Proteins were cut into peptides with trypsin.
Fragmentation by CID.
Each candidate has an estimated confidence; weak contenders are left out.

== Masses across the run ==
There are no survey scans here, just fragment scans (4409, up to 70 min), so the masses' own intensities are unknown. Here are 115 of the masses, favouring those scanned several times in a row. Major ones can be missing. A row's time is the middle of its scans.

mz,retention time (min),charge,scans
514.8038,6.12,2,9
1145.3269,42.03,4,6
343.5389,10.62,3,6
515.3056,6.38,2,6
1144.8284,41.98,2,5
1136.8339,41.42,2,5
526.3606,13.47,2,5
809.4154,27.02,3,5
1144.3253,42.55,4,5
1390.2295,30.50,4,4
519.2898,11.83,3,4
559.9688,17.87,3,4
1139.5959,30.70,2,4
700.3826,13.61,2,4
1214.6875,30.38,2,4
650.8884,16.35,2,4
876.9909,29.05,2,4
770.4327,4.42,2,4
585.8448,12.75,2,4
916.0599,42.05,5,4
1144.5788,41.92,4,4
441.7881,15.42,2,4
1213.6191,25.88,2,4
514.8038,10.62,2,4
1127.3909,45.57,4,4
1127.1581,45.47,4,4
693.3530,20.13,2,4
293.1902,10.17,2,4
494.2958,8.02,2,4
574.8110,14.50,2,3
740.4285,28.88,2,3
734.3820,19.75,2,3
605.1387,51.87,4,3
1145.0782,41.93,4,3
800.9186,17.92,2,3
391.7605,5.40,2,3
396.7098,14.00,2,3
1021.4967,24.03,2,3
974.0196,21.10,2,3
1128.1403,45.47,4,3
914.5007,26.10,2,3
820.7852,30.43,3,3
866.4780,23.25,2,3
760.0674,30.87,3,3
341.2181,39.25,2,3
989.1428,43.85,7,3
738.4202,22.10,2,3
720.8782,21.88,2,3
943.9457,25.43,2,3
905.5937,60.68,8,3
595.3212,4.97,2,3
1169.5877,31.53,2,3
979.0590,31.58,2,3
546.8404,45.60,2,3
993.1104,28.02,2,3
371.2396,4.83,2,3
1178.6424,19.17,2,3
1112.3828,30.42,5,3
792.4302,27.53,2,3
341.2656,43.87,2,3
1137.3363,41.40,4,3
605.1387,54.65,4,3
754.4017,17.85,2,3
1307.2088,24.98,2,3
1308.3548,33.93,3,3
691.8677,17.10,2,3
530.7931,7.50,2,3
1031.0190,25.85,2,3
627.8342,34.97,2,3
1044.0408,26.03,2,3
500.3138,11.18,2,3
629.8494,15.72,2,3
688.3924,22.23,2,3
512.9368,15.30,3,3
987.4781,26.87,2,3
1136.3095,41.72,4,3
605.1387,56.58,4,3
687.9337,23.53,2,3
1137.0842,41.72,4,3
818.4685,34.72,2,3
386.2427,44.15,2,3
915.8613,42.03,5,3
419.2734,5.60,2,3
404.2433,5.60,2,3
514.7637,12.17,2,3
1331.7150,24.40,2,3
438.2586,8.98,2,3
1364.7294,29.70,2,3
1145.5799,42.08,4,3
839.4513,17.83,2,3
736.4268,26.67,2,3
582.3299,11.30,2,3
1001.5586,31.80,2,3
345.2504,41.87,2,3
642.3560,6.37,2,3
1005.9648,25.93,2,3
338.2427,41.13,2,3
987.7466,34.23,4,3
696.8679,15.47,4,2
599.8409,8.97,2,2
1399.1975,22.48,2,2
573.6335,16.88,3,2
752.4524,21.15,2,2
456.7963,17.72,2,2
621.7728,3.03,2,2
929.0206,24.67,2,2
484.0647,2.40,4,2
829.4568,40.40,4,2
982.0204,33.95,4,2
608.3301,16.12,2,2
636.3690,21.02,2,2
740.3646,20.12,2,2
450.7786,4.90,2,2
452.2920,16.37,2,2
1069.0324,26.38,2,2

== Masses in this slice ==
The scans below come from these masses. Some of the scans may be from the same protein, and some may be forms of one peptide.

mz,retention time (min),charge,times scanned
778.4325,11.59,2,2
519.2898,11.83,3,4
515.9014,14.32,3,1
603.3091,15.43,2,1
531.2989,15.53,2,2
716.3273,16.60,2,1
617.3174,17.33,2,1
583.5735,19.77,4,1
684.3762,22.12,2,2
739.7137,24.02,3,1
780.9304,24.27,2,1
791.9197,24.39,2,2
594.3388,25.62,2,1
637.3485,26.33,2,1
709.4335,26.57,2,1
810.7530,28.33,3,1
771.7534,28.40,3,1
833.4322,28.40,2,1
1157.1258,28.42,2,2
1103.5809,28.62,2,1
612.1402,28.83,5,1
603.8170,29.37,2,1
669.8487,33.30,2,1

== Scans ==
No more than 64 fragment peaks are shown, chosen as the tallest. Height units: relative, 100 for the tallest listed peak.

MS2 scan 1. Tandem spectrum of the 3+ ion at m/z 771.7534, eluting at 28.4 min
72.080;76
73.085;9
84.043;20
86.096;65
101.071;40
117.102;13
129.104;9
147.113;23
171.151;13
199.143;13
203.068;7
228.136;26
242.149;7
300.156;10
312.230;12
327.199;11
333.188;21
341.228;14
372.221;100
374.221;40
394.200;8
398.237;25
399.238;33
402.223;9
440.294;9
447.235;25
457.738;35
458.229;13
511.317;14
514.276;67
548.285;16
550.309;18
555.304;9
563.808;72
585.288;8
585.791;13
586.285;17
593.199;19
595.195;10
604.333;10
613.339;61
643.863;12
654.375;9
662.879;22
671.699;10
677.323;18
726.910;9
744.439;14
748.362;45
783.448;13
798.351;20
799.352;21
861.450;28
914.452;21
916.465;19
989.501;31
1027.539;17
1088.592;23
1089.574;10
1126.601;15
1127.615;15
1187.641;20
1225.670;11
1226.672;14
Shortlist:
  SDAAKVDVQLVVVQLAETNWK, high
Explained peaks: 72.080 imm V; 563.808 b11++; 514.276 b10++; 86.096 imm L/I; 613.339 b12++; 748.362 y6; 101.071 imm Q; 457.738 b9++; 989.501 y8; 861.450 y7; 228.136 internal VQ; 447.235 y3; 147.113 y1; 1088.592 y9; 662.879 b13++; 914.452 b9; 333.188 y2; 1187.641 y10; 84.043 imm E-H2O; 677.323 y5; 1027.539 b10; 548.285 y4; 1126.601 b11; 1226.672 b12 iso1; 199.143 internal VV; 783.448 b15++; 171.151 internal VV-CO; 643.863 y11++; 312.230 internal LVV; 1225.670 b12; 604.333 b12-H2O++; 73.085 imm V iso1; 726.910 b14++; 555.304 b11-NH3++; 654.375 b13-NH3++; 203.068 b2; 242.149 internal QL

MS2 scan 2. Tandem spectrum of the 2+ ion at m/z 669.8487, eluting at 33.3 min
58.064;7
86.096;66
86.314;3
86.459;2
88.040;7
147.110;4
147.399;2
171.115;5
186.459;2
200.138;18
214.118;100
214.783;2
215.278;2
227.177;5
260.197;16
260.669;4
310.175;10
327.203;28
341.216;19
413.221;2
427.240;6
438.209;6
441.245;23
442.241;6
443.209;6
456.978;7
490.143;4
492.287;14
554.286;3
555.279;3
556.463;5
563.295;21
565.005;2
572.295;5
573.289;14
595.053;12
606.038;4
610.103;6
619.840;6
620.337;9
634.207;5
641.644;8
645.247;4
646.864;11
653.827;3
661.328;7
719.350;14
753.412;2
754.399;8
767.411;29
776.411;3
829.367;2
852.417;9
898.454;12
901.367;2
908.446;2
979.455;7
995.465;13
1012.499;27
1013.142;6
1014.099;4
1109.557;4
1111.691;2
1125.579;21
Shortlist:
  (carb)-GILNMFQMTIK, fairly high
Explained peaks: 214.118 b2; 86.096 imm L/I; 767.411 y6; 327.203 b3; 1012.499 y8; 441.245 b4; 1125.579 y9; 563.295 y9++; 341.216 internal ILN; 260.197 y2; 492.287 y4; 719.350 b6; 995.465 y8-NH3; 898.454 y7; 620.337 y5; 661.328 precursor-NH3++; 619.840 y10++; 227.177 internal IL; 572.295 b5; 147.110 y1; 554.286 b5-H2O

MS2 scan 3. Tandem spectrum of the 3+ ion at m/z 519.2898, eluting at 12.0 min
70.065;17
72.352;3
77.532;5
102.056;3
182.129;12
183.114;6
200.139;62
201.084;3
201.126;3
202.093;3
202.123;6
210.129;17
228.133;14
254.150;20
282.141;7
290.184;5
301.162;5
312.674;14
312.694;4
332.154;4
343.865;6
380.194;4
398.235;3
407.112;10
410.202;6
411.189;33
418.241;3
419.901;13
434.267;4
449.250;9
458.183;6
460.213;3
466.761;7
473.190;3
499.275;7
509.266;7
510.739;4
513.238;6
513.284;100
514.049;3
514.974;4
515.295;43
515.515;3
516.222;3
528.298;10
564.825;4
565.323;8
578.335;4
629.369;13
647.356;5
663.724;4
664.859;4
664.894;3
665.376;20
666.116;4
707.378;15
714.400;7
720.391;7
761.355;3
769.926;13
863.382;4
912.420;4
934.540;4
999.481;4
Shortlist:
  QVAEVPPKEFQKR, high
Explained peaks: 513.284 precursor-H2O+++; 200.139 a2; 515.295 y8++; 411.189 b4-NH3; 70.065 imm P; 707.378 y5; 228.133 b2; 419.901 y10+++; 466.761 y7++; 509.266 b5-H2O; 282.141 b3-NH3; 714.400 y12++; 410.202 b4-H2O; 564.825 y9++; 578.335 y4; 664.859 y11++; 102.056 imm E; 418.241 y6++; 201.084 internal AE

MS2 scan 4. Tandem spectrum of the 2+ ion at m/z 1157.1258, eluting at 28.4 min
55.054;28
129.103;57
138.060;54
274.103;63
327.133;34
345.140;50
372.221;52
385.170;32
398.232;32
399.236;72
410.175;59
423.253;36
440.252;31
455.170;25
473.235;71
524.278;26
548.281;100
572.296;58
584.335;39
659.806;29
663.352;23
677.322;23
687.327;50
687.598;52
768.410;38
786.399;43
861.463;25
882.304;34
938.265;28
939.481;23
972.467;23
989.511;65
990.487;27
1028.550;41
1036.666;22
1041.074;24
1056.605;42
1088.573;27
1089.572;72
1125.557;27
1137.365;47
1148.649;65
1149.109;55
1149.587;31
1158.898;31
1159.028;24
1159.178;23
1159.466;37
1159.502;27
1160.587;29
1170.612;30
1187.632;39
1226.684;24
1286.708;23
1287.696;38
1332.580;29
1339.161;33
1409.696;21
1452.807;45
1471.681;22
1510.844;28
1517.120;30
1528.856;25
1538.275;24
The same neutral mass as scan 1, at another charge and at about the same time. Recurring here: scan 1's y4, y5, y8, y9 and y10.
Shortlist:
  SDAAKVDVQLVVVQLAETNWK, high
Explained peaks: 548.281 y4; 473.235 b5; 989.511 y8; 274.103 b3; 129.103 y1-H2O; 687.327 b7; 345.140 b4; 1452.807 b14; 786.399 b8; 1187.632 y10; 327.133 b4-H2O; 1170.612 y10-NH3; 1088.573 y9; 677.322 y5; 1286.708 y11

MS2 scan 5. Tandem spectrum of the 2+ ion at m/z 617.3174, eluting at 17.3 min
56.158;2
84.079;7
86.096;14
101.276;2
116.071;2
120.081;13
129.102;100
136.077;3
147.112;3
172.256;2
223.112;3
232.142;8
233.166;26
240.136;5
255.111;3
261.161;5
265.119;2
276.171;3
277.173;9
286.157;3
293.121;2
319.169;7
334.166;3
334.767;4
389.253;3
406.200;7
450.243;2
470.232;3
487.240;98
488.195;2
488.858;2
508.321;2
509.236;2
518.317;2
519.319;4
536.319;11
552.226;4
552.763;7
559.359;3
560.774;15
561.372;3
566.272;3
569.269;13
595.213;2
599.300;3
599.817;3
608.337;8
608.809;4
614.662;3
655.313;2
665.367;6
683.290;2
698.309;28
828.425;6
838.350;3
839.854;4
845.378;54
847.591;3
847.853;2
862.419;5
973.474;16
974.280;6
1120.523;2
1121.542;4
Shortlist:
  LFKFEYSSGR, high
Explained peaks: 487.240 y8++; 845.378 y7; 698.309 y6; 233.166 a2; 973.474 y8; 560.774 y9++; 86.096 imm L/I; 569.269 y5; 120.081 imm F; 536.319 b4; 232.142 y2; 319.169 y3; 406.200 y4; 665.367 b5; 828.425 b6; 261.161 b2; 608.809 precursor-NH3++; 276.171 internal FK; 389.253 b3; 136.077 imm Y; 1120.523 y9; 518.317 b4-H2O

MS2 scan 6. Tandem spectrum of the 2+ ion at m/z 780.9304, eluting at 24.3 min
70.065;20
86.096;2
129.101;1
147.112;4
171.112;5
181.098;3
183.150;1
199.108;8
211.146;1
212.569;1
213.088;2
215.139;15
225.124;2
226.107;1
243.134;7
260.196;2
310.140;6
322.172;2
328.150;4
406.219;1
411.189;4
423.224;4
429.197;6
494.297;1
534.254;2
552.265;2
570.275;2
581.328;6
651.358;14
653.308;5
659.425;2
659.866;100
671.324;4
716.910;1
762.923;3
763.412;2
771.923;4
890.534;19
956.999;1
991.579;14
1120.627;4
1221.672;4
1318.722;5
Shortlist:
  ELPTETPLVSAYLK, high
Explained peaks: 659.866 y12++; 70.065 imm P; 890.534 y8; 215.139 a2; 991.579 y9; 651.358 y12-NH3++; 199.108 internal PT; 243.134 b2; 581.328 y5; 310.140 internal PTE-H2O; 429.197 internal PTET; 1318.722 y12; 653.308 b6-H2O; 171.112 internal PT-CO; 671.324 b6; 328.150 internal PTE; 771.923 precursor-H2O++; 1221.672 y11; 423.224 b4-H2O; 147.112 y1; 1120.627 y10; 181.098 internal PT-H2O; 322.172 b3-H2O; 552.265 b5-H2O; 260.196 y2; 225.124 b2-H2O; 86.096 imm L/I; 570.275 b5; 129.101 y1-H2O; 494.297 y4

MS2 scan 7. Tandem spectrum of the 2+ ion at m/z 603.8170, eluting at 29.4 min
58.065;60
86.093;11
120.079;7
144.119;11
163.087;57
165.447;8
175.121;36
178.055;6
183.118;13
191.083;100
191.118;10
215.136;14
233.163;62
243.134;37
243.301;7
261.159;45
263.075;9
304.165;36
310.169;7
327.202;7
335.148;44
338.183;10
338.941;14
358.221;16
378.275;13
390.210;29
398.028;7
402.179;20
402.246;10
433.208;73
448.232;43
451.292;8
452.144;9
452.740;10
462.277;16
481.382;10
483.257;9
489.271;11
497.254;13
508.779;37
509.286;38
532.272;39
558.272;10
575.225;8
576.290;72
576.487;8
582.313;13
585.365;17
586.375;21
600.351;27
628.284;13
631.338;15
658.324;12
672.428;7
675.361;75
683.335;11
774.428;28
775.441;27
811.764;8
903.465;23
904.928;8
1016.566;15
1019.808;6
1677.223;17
Shortlist:
  (carb)-FLEVVQLC(cam)R, fairly high
Explained peaks: 191.083 b1; 675.361 y5; 433.208 b3; 576.290 y4; 163.087 a1; 335.148 y2; 448.232 y3; 532.272 b4; 509.286 y8++ iso1; 243.134 internal LE; 508.779 y8++; 304.165 b2; 175.121 y1; 774.428 y6; 903.465 y7; 402.179 internal QLC(cam); 631.338 b5; 1016.566 y8; 658.324 y5-NH3; 338.183 y5++; 120.079 imm F; 327.202 internal VVQ

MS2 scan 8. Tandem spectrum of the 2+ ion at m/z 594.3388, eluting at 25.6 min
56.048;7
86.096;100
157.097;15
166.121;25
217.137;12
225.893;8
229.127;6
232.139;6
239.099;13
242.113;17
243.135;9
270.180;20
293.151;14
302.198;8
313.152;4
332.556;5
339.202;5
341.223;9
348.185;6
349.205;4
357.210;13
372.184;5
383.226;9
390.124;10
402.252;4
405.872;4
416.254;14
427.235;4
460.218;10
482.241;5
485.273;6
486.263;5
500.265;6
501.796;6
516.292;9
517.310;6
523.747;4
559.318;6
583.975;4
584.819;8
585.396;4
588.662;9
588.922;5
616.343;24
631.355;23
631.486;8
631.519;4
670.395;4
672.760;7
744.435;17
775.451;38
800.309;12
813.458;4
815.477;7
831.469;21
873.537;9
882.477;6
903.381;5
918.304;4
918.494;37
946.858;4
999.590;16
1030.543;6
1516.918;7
Shortlist:
  (carb)-LISSLQTGIGR, fairly high
Explained peaks: 86.096 imm L/I; 918.494 y9; 631.355 y6; 831.469 y8; 270.180 b2; 744.435 y7; 157.097 b1; 357.210 b3; 516.292 y10++; 232.139 y2; 486.263 y5-NH3; 339.202 b3-H2O; 813.458 y8-H2O; 402.252 y4

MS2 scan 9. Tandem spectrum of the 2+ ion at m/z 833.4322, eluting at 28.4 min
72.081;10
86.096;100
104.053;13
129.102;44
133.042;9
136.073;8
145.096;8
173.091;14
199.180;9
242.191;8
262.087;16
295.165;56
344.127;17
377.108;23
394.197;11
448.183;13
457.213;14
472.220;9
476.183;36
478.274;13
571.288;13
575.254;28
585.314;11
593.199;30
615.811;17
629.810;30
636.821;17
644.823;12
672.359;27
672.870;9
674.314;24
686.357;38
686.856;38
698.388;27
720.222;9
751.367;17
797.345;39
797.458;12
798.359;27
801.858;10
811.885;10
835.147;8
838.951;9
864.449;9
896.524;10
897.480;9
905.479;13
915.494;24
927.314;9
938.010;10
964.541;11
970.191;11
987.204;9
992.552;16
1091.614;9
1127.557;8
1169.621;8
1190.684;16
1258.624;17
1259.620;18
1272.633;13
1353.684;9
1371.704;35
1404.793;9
Shortlist:
  TC(cam)DVVVKLPDMILY, high
Explained peaks: 86.096 imm L/I; 295.165 y2; 686.856 b12++ iso1; 686.357 b12++; 476.183 b4; 1371.704 b12; 629.810 b11++; 575.254 b5; 915.494 b8; 674.314 b6; 377.108 b3; 1259.620 b11 iso1; 1258.624 b11; 751.367 y6; 344.127 internal PDM; 262.087 b2; 992.552 y8; 1190.684 y10; 457.213 internal LPDM; 104.053 imm M; 448.183 a4; 72.081 imm V; 897.480 b8-H2O; 1091.614 y9; 864.449 y7; 1353.684 b12-H2O; 133.042 imm C(cam); 1404.793 y12; 136.073 imm Y; 1127.557 b10

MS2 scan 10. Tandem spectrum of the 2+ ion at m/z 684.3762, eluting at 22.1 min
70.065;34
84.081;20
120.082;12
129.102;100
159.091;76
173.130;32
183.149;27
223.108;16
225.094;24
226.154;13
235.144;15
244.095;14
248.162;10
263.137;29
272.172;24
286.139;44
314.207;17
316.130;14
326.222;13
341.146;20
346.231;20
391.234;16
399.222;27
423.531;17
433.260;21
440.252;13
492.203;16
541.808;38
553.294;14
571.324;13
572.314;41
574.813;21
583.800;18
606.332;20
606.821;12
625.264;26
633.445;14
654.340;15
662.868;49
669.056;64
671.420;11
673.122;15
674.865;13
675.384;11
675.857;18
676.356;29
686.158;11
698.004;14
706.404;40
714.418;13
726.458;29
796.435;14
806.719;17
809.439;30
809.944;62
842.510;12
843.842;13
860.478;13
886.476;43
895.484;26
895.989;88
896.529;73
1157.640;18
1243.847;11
Shortlist:
  (carb)-LEWPKVPSNVR, very low
Explained peaks: 129.102 a1; 159.091 imm W; 896.529 y8; 286.139 b2; 572.314 y5; 541.808 y9++; 70.065 imm P; 676.356 precursor-NH3++ iso1; 606.332 y10++; 84.081 imm K-NH3; 675.857 precursor-NH3++; 391.234 y7-H2O++; 796.435 b6; 440.252 y8-NH3++

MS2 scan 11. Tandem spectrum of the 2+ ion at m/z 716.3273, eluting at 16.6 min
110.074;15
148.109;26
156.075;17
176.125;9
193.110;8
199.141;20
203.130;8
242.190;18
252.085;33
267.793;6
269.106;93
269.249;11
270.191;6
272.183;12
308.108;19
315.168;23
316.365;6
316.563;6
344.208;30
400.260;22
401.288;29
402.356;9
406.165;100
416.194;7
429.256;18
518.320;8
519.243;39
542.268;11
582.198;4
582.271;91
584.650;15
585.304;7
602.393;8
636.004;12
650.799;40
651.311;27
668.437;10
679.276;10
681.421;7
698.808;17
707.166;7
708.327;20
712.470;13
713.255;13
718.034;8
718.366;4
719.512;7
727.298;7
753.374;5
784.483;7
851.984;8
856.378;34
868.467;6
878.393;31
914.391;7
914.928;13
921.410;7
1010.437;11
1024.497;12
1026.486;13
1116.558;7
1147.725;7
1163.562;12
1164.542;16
Shortlist:
  MHHIGCQLCFSR, high
Explained peaks: 406.165 b3; 269.106 b2; 582.271 y10++; 650.799 y11++; 519.243 b4; 856.378 y7; 110.074 imm H; 1026.486 y9; 1163.562 y10; 679.276 b6; 753.374 y6

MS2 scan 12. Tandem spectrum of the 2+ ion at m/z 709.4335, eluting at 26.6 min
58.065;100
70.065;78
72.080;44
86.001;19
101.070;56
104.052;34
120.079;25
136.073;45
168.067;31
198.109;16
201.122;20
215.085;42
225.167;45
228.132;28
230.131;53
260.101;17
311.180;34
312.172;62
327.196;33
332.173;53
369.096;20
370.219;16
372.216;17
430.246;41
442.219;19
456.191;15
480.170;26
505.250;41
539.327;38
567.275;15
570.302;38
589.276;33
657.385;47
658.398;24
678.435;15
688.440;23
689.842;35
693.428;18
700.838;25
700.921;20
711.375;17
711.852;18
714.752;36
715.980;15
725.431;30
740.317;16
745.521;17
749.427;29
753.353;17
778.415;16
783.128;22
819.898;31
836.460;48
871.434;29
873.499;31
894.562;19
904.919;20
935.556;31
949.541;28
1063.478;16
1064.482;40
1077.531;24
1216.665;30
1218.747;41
Shortlist: no peptide assigned

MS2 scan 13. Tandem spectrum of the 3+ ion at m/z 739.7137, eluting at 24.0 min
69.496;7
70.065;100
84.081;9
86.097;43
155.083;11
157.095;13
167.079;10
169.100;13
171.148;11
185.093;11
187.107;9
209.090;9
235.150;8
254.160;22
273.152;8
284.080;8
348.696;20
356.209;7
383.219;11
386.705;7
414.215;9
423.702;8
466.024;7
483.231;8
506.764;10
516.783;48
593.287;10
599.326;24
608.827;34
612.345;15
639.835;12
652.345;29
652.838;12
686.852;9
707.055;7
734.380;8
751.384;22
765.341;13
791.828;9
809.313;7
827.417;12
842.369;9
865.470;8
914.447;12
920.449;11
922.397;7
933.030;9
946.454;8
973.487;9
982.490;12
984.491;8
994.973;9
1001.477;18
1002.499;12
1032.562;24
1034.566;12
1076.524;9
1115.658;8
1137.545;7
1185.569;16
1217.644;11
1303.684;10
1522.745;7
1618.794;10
Shortlist:
  RPTPFPMSSPSPALDFWKR, fairly high
From: Chromosome 5 C1orf56 homolog (A0A9L0SLJ4)
Explained peaks: 70.065 imm P; 516.783 y8++; 86.097 imm L/I; 608.827 y10++; 652.345 y11++; 599.326 b5; 1032.562 y8; 254.160 b2; 751.384 y5; 348.696 b6++; 1001.477 b9; 1185.569 b11; 157.095 internal SP-CO; 169.100 b3-H2O++; 982.490 y17++; 914.447 b8; 827.417 b7; 185.093 internal SP; 1618.794 y14; 1303.684 y11; 167.079 internal SP-H2O; 593.287 b11++; 973.487 y17-H2O++; 84.081 imm K-NH3; 414.215 b7++; 686.852 y12-H2O++

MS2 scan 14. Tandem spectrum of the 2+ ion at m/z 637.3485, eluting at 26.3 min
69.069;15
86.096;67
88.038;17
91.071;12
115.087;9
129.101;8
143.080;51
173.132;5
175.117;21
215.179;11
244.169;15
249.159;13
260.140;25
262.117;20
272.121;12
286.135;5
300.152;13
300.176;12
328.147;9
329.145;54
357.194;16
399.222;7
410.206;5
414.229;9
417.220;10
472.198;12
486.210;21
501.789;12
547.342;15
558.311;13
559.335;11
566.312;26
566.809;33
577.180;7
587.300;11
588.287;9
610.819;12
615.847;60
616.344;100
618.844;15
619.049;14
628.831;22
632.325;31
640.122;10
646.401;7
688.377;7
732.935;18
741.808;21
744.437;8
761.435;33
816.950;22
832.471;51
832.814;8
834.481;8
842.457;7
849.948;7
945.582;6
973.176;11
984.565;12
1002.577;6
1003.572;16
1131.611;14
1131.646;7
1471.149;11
Shortlist:
  (carb)-VEGLADVIMKR, fairly high
Explained peaks: 86.096 imm L/I; 329.145 b3; 143.080 b1; 832.471 y7; 566.809 y10++ iso1; 761.435 y6; 566.312 y10++; 628.831 precursor-NH3++; 175.117 y1; 88.038 imm D; 547.342 y4; 1131.611 y10; 300.152 internal EGL; 501.789 y9++; 272.121 b2; 984.565 y9-H2O; 417.220 y3-NH3; 115.087 a1; 399.222 internal LADV; 646.401 y5; 1002.577 y9

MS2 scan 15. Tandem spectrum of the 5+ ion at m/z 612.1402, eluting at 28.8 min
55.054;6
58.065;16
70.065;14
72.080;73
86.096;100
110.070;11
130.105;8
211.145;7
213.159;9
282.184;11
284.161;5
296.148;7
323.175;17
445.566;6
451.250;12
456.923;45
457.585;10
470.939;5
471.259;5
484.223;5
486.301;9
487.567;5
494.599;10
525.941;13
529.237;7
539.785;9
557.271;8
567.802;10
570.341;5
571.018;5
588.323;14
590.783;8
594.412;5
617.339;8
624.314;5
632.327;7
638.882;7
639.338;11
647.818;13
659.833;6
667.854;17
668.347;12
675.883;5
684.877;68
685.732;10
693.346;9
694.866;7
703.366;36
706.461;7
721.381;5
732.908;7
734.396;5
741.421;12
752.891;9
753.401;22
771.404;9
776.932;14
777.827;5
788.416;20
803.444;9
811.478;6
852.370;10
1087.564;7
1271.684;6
Shortlist:
  IHDKNLNIWEAAVALPLAFHSVMPNKK, fairly high
Explained peaks: 86.096 imm L/I; 72.080 imm V; 684.877 y12++; 456.923 y12+++; 703.366 b12++; 788.416 b14++; 667.854 b11++; 70.065 imm P; 776.932 y14++; 525.941 b14+++; 741.421 y13++; 110.070 imm H; 567.802 b9++; 752.891 b13++; 803.444 y7; 486.301 y4; 617.339 y5; 211.145 internal LP; 632.327 b10++; 296.148 b5-NH3++; 732.908 y13-NH3++; 1087.564 y9; 1271.684 y11; 445.566 b11+++; 471.259 internal DKNL; 675.883 y12-H2O++

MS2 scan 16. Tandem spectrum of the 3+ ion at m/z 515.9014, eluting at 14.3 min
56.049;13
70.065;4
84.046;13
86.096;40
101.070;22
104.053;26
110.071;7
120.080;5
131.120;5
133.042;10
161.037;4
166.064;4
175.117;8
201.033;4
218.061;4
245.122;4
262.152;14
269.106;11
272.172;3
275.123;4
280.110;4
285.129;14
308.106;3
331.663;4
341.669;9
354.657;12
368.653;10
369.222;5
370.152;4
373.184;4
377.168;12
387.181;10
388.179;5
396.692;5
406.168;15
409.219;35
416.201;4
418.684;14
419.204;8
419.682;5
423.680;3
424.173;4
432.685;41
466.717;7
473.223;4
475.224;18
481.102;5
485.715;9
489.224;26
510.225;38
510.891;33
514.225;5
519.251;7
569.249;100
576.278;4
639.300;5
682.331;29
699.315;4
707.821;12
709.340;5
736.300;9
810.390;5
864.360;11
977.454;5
Against scan 11, this peptide measures about 114.04 Da heavier. Recurring here: scan 11's b2, b3 and b4. Moved by the same mass, divided by the ion's charge: that scan's y10++ to 639.300, y11++ to 707.821.
Shortlist:
  MHHIGC(cam)QLC(cam)FSR, high
Explained peaks: 569.249 y4; 432.685 b7++; 86.096 imm L/I; 510.225 precursor-NH3+++; 409.219 y3; 682.331 y5; 104.053 imm M; 489.224 b8++; 101.070 imm Q; 406.168 b3; 262.152 y2; 285.129 y4++; 84.046 imm Q-NH3; 707.821 y11++; 864.360 b7; 269.106 b2; 368.653 b6++; 133.042 imm C(cam); 485.715 y7++; 341.669 y5++; 736.300 b6; 175.117 y1; 519.251 b4; 110.071 imm H; 977.454 b8; 639.300 y10++; 514.225 y8++; 396.692 y6-H2O++; 810.390 y6; 120.080 imm F; 280.110 internal C(cam)F-CO; 576.278 b5; 699.315 y11-NH3++; 218.061 internal GC(cam); 424.173 b7-NH3++; 275.123 internal HH; 245.122 y2-NH3; 308.106 internal C(cam)F; 423.680 b7-H2O++

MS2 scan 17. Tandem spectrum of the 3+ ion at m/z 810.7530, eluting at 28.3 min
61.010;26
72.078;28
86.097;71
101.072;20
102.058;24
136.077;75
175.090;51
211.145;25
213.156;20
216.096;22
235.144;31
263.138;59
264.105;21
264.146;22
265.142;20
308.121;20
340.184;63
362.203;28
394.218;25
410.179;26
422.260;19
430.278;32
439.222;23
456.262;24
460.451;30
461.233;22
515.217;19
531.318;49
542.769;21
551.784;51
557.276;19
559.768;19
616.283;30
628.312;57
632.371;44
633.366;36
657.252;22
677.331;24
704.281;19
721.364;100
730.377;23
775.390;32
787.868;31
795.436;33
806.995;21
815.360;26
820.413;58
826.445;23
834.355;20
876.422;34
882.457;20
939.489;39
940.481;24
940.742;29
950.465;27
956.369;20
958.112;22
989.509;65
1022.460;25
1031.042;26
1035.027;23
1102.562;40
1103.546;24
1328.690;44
Shortlist:
  YVVPSC(cam)LGLPLEYGSYTTALAR, high
Explained peaks: 721.364 y13++; 136.077 imm Y; 86.097 imm L/I; 989.509 b9; 340.184 internal PLE; 263.138 b2; 628.312 internal PSC(cam)LGL; 551.784 y10++; 531.318 y5; 1328.690 b12; 632.371 y6; 1102.562 y10; 939.489 y9; 876.422 b8; 795.436 y7; 430.278 y4; 235.144 a2; 362.203 b3; 72.078 imm V; 211.145 internal LP; 1035.027 y19++; 542.769 y10-H2O++; 882.457 y8; 308.121 internal YGS

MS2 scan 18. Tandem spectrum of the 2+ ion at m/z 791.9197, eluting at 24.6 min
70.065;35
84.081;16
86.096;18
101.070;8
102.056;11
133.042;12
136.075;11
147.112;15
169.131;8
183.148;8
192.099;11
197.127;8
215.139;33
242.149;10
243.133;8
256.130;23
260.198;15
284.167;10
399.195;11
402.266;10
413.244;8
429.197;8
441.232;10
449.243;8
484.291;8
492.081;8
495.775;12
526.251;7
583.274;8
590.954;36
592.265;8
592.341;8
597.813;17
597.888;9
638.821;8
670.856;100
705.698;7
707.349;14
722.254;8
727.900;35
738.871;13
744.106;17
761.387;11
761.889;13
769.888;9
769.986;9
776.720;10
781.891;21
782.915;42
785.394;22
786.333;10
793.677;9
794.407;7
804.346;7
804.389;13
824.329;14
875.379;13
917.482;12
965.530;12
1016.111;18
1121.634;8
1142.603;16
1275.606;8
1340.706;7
Shortlist:
  ELPTETPLVSAYLK with a sodium ion in place of a proton (+21.982 Da); the site is not settled, very low
Explained peaks: 670.856 y12++; 782.915 precursor-H2O++; 70.065 imm P; 215.139 a2; 86.096 imm L/I; 84.081 imm K-NH3; 1142.603 y10; 147.112 y1; 260.198 y2; 136.075 imm Y; 102.056 a1; 441.232 b4; 592.265 b5; 243.133 b2; 1340.706 y12

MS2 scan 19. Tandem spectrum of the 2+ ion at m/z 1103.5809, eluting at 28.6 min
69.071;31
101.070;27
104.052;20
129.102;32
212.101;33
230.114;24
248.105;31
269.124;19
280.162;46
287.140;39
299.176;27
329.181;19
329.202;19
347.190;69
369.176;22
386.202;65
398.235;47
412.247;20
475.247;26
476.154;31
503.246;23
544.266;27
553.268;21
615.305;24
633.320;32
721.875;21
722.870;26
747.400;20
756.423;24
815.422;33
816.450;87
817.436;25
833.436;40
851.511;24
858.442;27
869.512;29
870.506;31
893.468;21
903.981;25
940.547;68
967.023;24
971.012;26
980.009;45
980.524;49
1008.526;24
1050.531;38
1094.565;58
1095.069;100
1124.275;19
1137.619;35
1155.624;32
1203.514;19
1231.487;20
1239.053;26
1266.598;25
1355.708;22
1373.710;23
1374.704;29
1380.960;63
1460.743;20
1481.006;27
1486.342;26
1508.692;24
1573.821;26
Shortlist:
  TPFISPLLASQSMSIGTQVGTA, fairly high
From: Acrosin-binding protein (ACRBP, A0A9L0R2I4)
Explained peaks: 1095.069 precursor-NH3++; 347.190 y4; 940.547 b9; 386.202 internal GTQV; 1094.565 precursor-H2O++; 833.436 y9; 1137.619 b11-H2O; 815.422 y9-H2O; 633.320 y7; 1155.624 b11; 1374.704 b13 iso1; 869.512 b8; 101.070 imm Q; 1573.821 b15; 475.247 y5; 1266.598 y13; 851.511 b8-H2O; 756.423 b7; 230.114 y3-H2O; 615.305 y7-H2O; 1373.710 b13; 1355.708 b13-H2O; 1460.743 b14; 104.052 imm M; 329.181 y4-H2O

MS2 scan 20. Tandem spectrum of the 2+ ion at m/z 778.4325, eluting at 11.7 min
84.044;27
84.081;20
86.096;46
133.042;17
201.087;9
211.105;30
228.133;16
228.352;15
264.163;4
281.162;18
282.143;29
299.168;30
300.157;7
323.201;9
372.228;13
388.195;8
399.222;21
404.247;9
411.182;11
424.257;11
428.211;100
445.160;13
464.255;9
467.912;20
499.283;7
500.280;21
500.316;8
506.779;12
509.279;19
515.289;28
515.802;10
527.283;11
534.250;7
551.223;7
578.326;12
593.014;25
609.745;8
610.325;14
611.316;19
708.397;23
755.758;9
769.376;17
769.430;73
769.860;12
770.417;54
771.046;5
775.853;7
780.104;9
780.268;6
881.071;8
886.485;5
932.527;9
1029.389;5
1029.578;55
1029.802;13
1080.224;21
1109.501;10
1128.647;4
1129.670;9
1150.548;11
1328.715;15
Shortlist:
  QVAEVPPKEFQKR, fairly high
Explained peaks: 428.211 b4; 769.430 precursor-H2O++; 1029.578 y8; 299.168 b3; 211.105 b2-NH3; 282.143 b3-NH3; 515.289 y8++; 84.044 imm E-H2O; 399.222 internal VAEV; 84.081 imm K-NH3; 281.162 b3-H2O; 228.133 b2; 1328.715 y11; 506.779 y8-NH3++; 411.182 b4-NH3; 527.283 b5; 932.527 y7; 201.087 internal AE; 499.283 a5; 1128.647 y9

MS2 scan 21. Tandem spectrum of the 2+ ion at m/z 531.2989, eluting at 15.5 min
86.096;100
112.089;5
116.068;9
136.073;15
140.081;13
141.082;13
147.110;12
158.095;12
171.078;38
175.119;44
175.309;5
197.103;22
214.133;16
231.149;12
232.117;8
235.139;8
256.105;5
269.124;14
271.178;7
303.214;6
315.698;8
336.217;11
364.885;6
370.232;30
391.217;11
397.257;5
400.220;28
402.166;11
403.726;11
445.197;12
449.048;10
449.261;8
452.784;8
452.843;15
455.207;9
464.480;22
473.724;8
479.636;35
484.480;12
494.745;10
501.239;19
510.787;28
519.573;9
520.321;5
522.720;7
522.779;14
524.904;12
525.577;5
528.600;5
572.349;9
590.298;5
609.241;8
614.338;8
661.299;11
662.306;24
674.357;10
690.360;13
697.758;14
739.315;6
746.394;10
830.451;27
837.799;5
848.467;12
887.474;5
Shortlist:
  GREFGNLIR, fairly high
From: Cytochrome b-c1 complex subunit 8 (UQCRQ, A0A3Q2HF92)
Explained peaks: 86.096 imm L/I; 175.119 y1; 830.451 y7-H2O; 197.103 b2-NH3; 214.133 b2; 522.779 precursor-NH3++; 158.095 y1-NH3; 848.467 y7; 661.299 b6; 572.349 y5; 271.178 y2-NH3; 887.474 b8

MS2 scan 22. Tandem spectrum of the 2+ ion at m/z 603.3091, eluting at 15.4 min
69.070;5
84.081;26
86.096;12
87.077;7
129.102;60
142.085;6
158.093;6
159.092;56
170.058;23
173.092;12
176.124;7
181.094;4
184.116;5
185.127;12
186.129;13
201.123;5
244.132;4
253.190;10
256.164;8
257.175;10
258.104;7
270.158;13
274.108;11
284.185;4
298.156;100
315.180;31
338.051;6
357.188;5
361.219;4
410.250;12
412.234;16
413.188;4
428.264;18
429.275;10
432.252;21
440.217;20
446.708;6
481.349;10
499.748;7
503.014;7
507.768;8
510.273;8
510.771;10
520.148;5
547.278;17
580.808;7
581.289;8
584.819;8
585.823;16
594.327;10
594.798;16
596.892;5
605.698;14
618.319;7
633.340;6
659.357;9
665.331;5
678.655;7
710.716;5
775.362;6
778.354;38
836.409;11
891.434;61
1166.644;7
Shortlist:
  WKLC(cam)ADASVR, high
Explained peaks: 298.156 b2-NH3; 891.434 y8; 159.092 imm W; 778.354 y7; 315.180 b2; 84.081 imm K-NH3; 432.252 y4; 428.264 b3; 547.278 y5; 594.798 precursor-NH3++; 410.250 b3-H2O; 86.096 imm L/I; 510.771 y9++ iso1; 510.273 y9++; 618.319 y6; 158.093 y1-NH3; 361.219 y3

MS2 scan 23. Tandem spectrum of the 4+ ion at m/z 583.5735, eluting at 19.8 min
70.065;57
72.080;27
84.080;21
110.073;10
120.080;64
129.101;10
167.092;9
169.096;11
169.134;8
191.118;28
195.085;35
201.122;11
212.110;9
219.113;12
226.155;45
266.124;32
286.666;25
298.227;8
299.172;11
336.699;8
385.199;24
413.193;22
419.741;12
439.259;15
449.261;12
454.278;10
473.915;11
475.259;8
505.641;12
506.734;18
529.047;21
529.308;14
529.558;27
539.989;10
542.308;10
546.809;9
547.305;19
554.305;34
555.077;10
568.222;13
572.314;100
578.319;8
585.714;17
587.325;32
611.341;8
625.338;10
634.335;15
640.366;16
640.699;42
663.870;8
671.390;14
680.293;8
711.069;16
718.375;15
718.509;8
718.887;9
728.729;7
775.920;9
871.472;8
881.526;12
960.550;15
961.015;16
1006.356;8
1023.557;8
Shortlist:
  FAGHPAAQVKLEWPKVPSNVR, fairly high
Explained peaks: 572.314 y5; 120.080 imm F; 70.065 imm P; 226.155 internal PK; 195.085 internal GH; 554.305 b15+++; 587.325 b16+++; 266.124 internal AGH; 191.118 a2; 72.080 imm V; 286.666 y5++; 385.199 a4; 413.193 b4; 84.080 imm K-NH3; 529.047 y19++++; 640.366 y17+++; 718.375 b13++; 671.390 y6; 219.113 b2; 299.172 internal AQV; 169.096 internal PA; 625.338 b12++; 110.073 imm H; 546.809 y20++++; 167.092 internal GH-CO; 871.472 b16-H2O++; 475.259 y4; 728.729 y20+++

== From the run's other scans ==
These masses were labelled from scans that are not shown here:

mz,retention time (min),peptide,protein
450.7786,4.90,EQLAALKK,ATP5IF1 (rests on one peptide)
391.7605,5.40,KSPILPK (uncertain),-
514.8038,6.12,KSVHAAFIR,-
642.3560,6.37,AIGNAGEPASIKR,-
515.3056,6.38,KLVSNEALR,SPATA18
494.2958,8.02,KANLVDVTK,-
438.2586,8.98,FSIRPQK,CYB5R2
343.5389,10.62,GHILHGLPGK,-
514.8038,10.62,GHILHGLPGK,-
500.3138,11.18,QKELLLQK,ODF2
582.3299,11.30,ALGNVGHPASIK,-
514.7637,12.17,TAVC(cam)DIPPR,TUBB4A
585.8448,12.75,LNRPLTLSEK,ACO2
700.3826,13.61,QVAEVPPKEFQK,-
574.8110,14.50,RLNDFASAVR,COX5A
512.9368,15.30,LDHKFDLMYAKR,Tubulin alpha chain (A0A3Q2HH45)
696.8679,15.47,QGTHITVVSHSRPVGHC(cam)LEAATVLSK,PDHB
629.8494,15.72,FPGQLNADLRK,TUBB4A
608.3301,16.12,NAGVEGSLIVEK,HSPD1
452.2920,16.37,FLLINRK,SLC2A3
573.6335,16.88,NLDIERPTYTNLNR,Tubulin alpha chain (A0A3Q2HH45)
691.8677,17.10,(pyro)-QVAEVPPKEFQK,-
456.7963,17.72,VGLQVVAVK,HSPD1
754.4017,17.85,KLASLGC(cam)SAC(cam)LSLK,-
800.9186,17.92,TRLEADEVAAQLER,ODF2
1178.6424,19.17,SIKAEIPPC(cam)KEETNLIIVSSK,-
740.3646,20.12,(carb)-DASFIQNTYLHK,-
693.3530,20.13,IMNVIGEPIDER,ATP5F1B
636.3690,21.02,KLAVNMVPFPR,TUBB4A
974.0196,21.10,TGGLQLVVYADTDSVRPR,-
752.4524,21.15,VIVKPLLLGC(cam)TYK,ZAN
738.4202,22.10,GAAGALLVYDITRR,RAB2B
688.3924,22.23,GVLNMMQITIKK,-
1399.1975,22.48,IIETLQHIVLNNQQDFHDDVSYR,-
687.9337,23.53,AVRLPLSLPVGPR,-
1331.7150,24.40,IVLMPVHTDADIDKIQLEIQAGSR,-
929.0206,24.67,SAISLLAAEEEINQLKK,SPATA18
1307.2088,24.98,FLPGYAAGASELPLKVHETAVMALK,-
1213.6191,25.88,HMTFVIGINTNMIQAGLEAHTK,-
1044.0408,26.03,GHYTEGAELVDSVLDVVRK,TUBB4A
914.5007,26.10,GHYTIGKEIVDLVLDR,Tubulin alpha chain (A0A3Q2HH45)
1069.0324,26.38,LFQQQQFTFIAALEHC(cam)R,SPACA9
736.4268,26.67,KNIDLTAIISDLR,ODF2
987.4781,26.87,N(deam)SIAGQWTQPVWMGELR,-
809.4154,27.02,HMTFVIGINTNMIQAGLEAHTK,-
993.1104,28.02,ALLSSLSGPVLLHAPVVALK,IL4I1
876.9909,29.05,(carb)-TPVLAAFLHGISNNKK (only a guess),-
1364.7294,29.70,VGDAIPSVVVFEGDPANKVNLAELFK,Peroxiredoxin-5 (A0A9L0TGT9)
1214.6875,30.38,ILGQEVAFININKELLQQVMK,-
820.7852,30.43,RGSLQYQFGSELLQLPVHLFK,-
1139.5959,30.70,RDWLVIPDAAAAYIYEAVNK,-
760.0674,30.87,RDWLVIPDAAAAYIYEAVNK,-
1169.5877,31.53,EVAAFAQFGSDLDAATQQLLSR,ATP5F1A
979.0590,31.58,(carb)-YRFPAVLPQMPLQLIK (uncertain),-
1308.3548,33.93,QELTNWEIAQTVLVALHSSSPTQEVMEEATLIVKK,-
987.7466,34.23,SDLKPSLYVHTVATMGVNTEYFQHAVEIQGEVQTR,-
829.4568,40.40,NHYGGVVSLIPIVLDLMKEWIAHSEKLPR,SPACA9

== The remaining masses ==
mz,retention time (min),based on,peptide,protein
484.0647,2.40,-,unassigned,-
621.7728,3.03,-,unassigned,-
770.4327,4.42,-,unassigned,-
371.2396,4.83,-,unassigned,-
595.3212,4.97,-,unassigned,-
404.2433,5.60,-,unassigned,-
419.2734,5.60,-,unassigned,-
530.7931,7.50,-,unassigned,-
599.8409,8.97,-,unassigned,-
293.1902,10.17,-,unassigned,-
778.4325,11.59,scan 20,QVAEVPPKEFQKR,-
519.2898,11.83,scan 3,QVAEVPPKEFQKR,-
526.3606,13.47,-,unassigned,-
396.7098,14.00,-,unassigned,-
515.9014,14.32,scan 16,MHHIGC(cam)QLC(cam)FSR,-
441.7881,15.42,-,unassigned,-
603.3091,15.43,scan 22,WKLC(cam)ADASVR,-
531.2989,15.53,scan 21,GREFGNLIR,UQCRQ
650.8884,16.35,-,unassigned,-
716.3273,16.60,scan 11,MHHIGCQLCFSR,-
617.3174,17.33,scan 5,LFKFEYSSGR,-
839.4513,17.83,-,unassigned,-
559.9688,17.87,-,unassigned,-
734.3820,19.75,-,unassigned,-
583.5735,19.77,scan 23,FAGHPAAQVKLEWPKVPSNVR,-
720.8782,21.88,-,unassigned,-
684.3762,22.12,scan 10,(carb)-LEWPKVPSNVR (only a guess),-
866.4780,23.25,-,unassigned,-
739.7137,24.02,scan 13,RPTPFPMSSPSPALDFWKR,Chromosome 5 C1orf56 homolog (A0A9L0SLJ4)
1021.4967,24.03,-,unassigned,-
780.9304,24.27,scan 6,ELPTETPLVSAYLK,-
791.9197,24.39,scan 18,ELPTETPLVSAYLK with a sodium ion in place of a proton (+21.982 Da) (unlocalised) (only a guess),-
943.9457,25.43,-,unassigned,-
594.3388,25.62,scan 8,(carb)-LISSLQTGIGR,-
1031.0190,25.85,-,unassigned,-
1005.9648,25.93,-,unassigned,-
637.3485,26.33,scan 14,(carb)-VEGLADVIMKR,-
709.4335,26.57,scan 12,unassigned,-
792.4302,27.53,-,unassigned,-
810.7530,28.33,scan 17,YVVPSC(cam)LGLPLEYGSYTTALAR,-
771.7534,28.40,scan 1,SDAAKVDVQLVVVQLAETNWK,-
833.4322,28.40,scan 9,TC(cam)DVVVKLPDMILY,-
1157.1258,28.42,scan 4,SDAAKVDVQLVVVQLAETNWK,-
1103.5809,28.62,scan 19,TPFISPLLASQSMSIGTQVGTA,ACRBP
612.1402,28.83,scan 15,IHDKNLNIWEAAVALPLAFHSVMPNKK,-
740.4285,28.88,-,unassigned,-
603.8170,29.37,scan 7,(carb)-FLEVVQLC(cam)R,-
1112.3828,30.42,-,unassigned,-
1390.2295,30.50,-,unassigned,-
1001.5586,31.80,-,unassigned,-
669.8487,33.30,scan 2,(carb)-GILNMFQMTIK,-
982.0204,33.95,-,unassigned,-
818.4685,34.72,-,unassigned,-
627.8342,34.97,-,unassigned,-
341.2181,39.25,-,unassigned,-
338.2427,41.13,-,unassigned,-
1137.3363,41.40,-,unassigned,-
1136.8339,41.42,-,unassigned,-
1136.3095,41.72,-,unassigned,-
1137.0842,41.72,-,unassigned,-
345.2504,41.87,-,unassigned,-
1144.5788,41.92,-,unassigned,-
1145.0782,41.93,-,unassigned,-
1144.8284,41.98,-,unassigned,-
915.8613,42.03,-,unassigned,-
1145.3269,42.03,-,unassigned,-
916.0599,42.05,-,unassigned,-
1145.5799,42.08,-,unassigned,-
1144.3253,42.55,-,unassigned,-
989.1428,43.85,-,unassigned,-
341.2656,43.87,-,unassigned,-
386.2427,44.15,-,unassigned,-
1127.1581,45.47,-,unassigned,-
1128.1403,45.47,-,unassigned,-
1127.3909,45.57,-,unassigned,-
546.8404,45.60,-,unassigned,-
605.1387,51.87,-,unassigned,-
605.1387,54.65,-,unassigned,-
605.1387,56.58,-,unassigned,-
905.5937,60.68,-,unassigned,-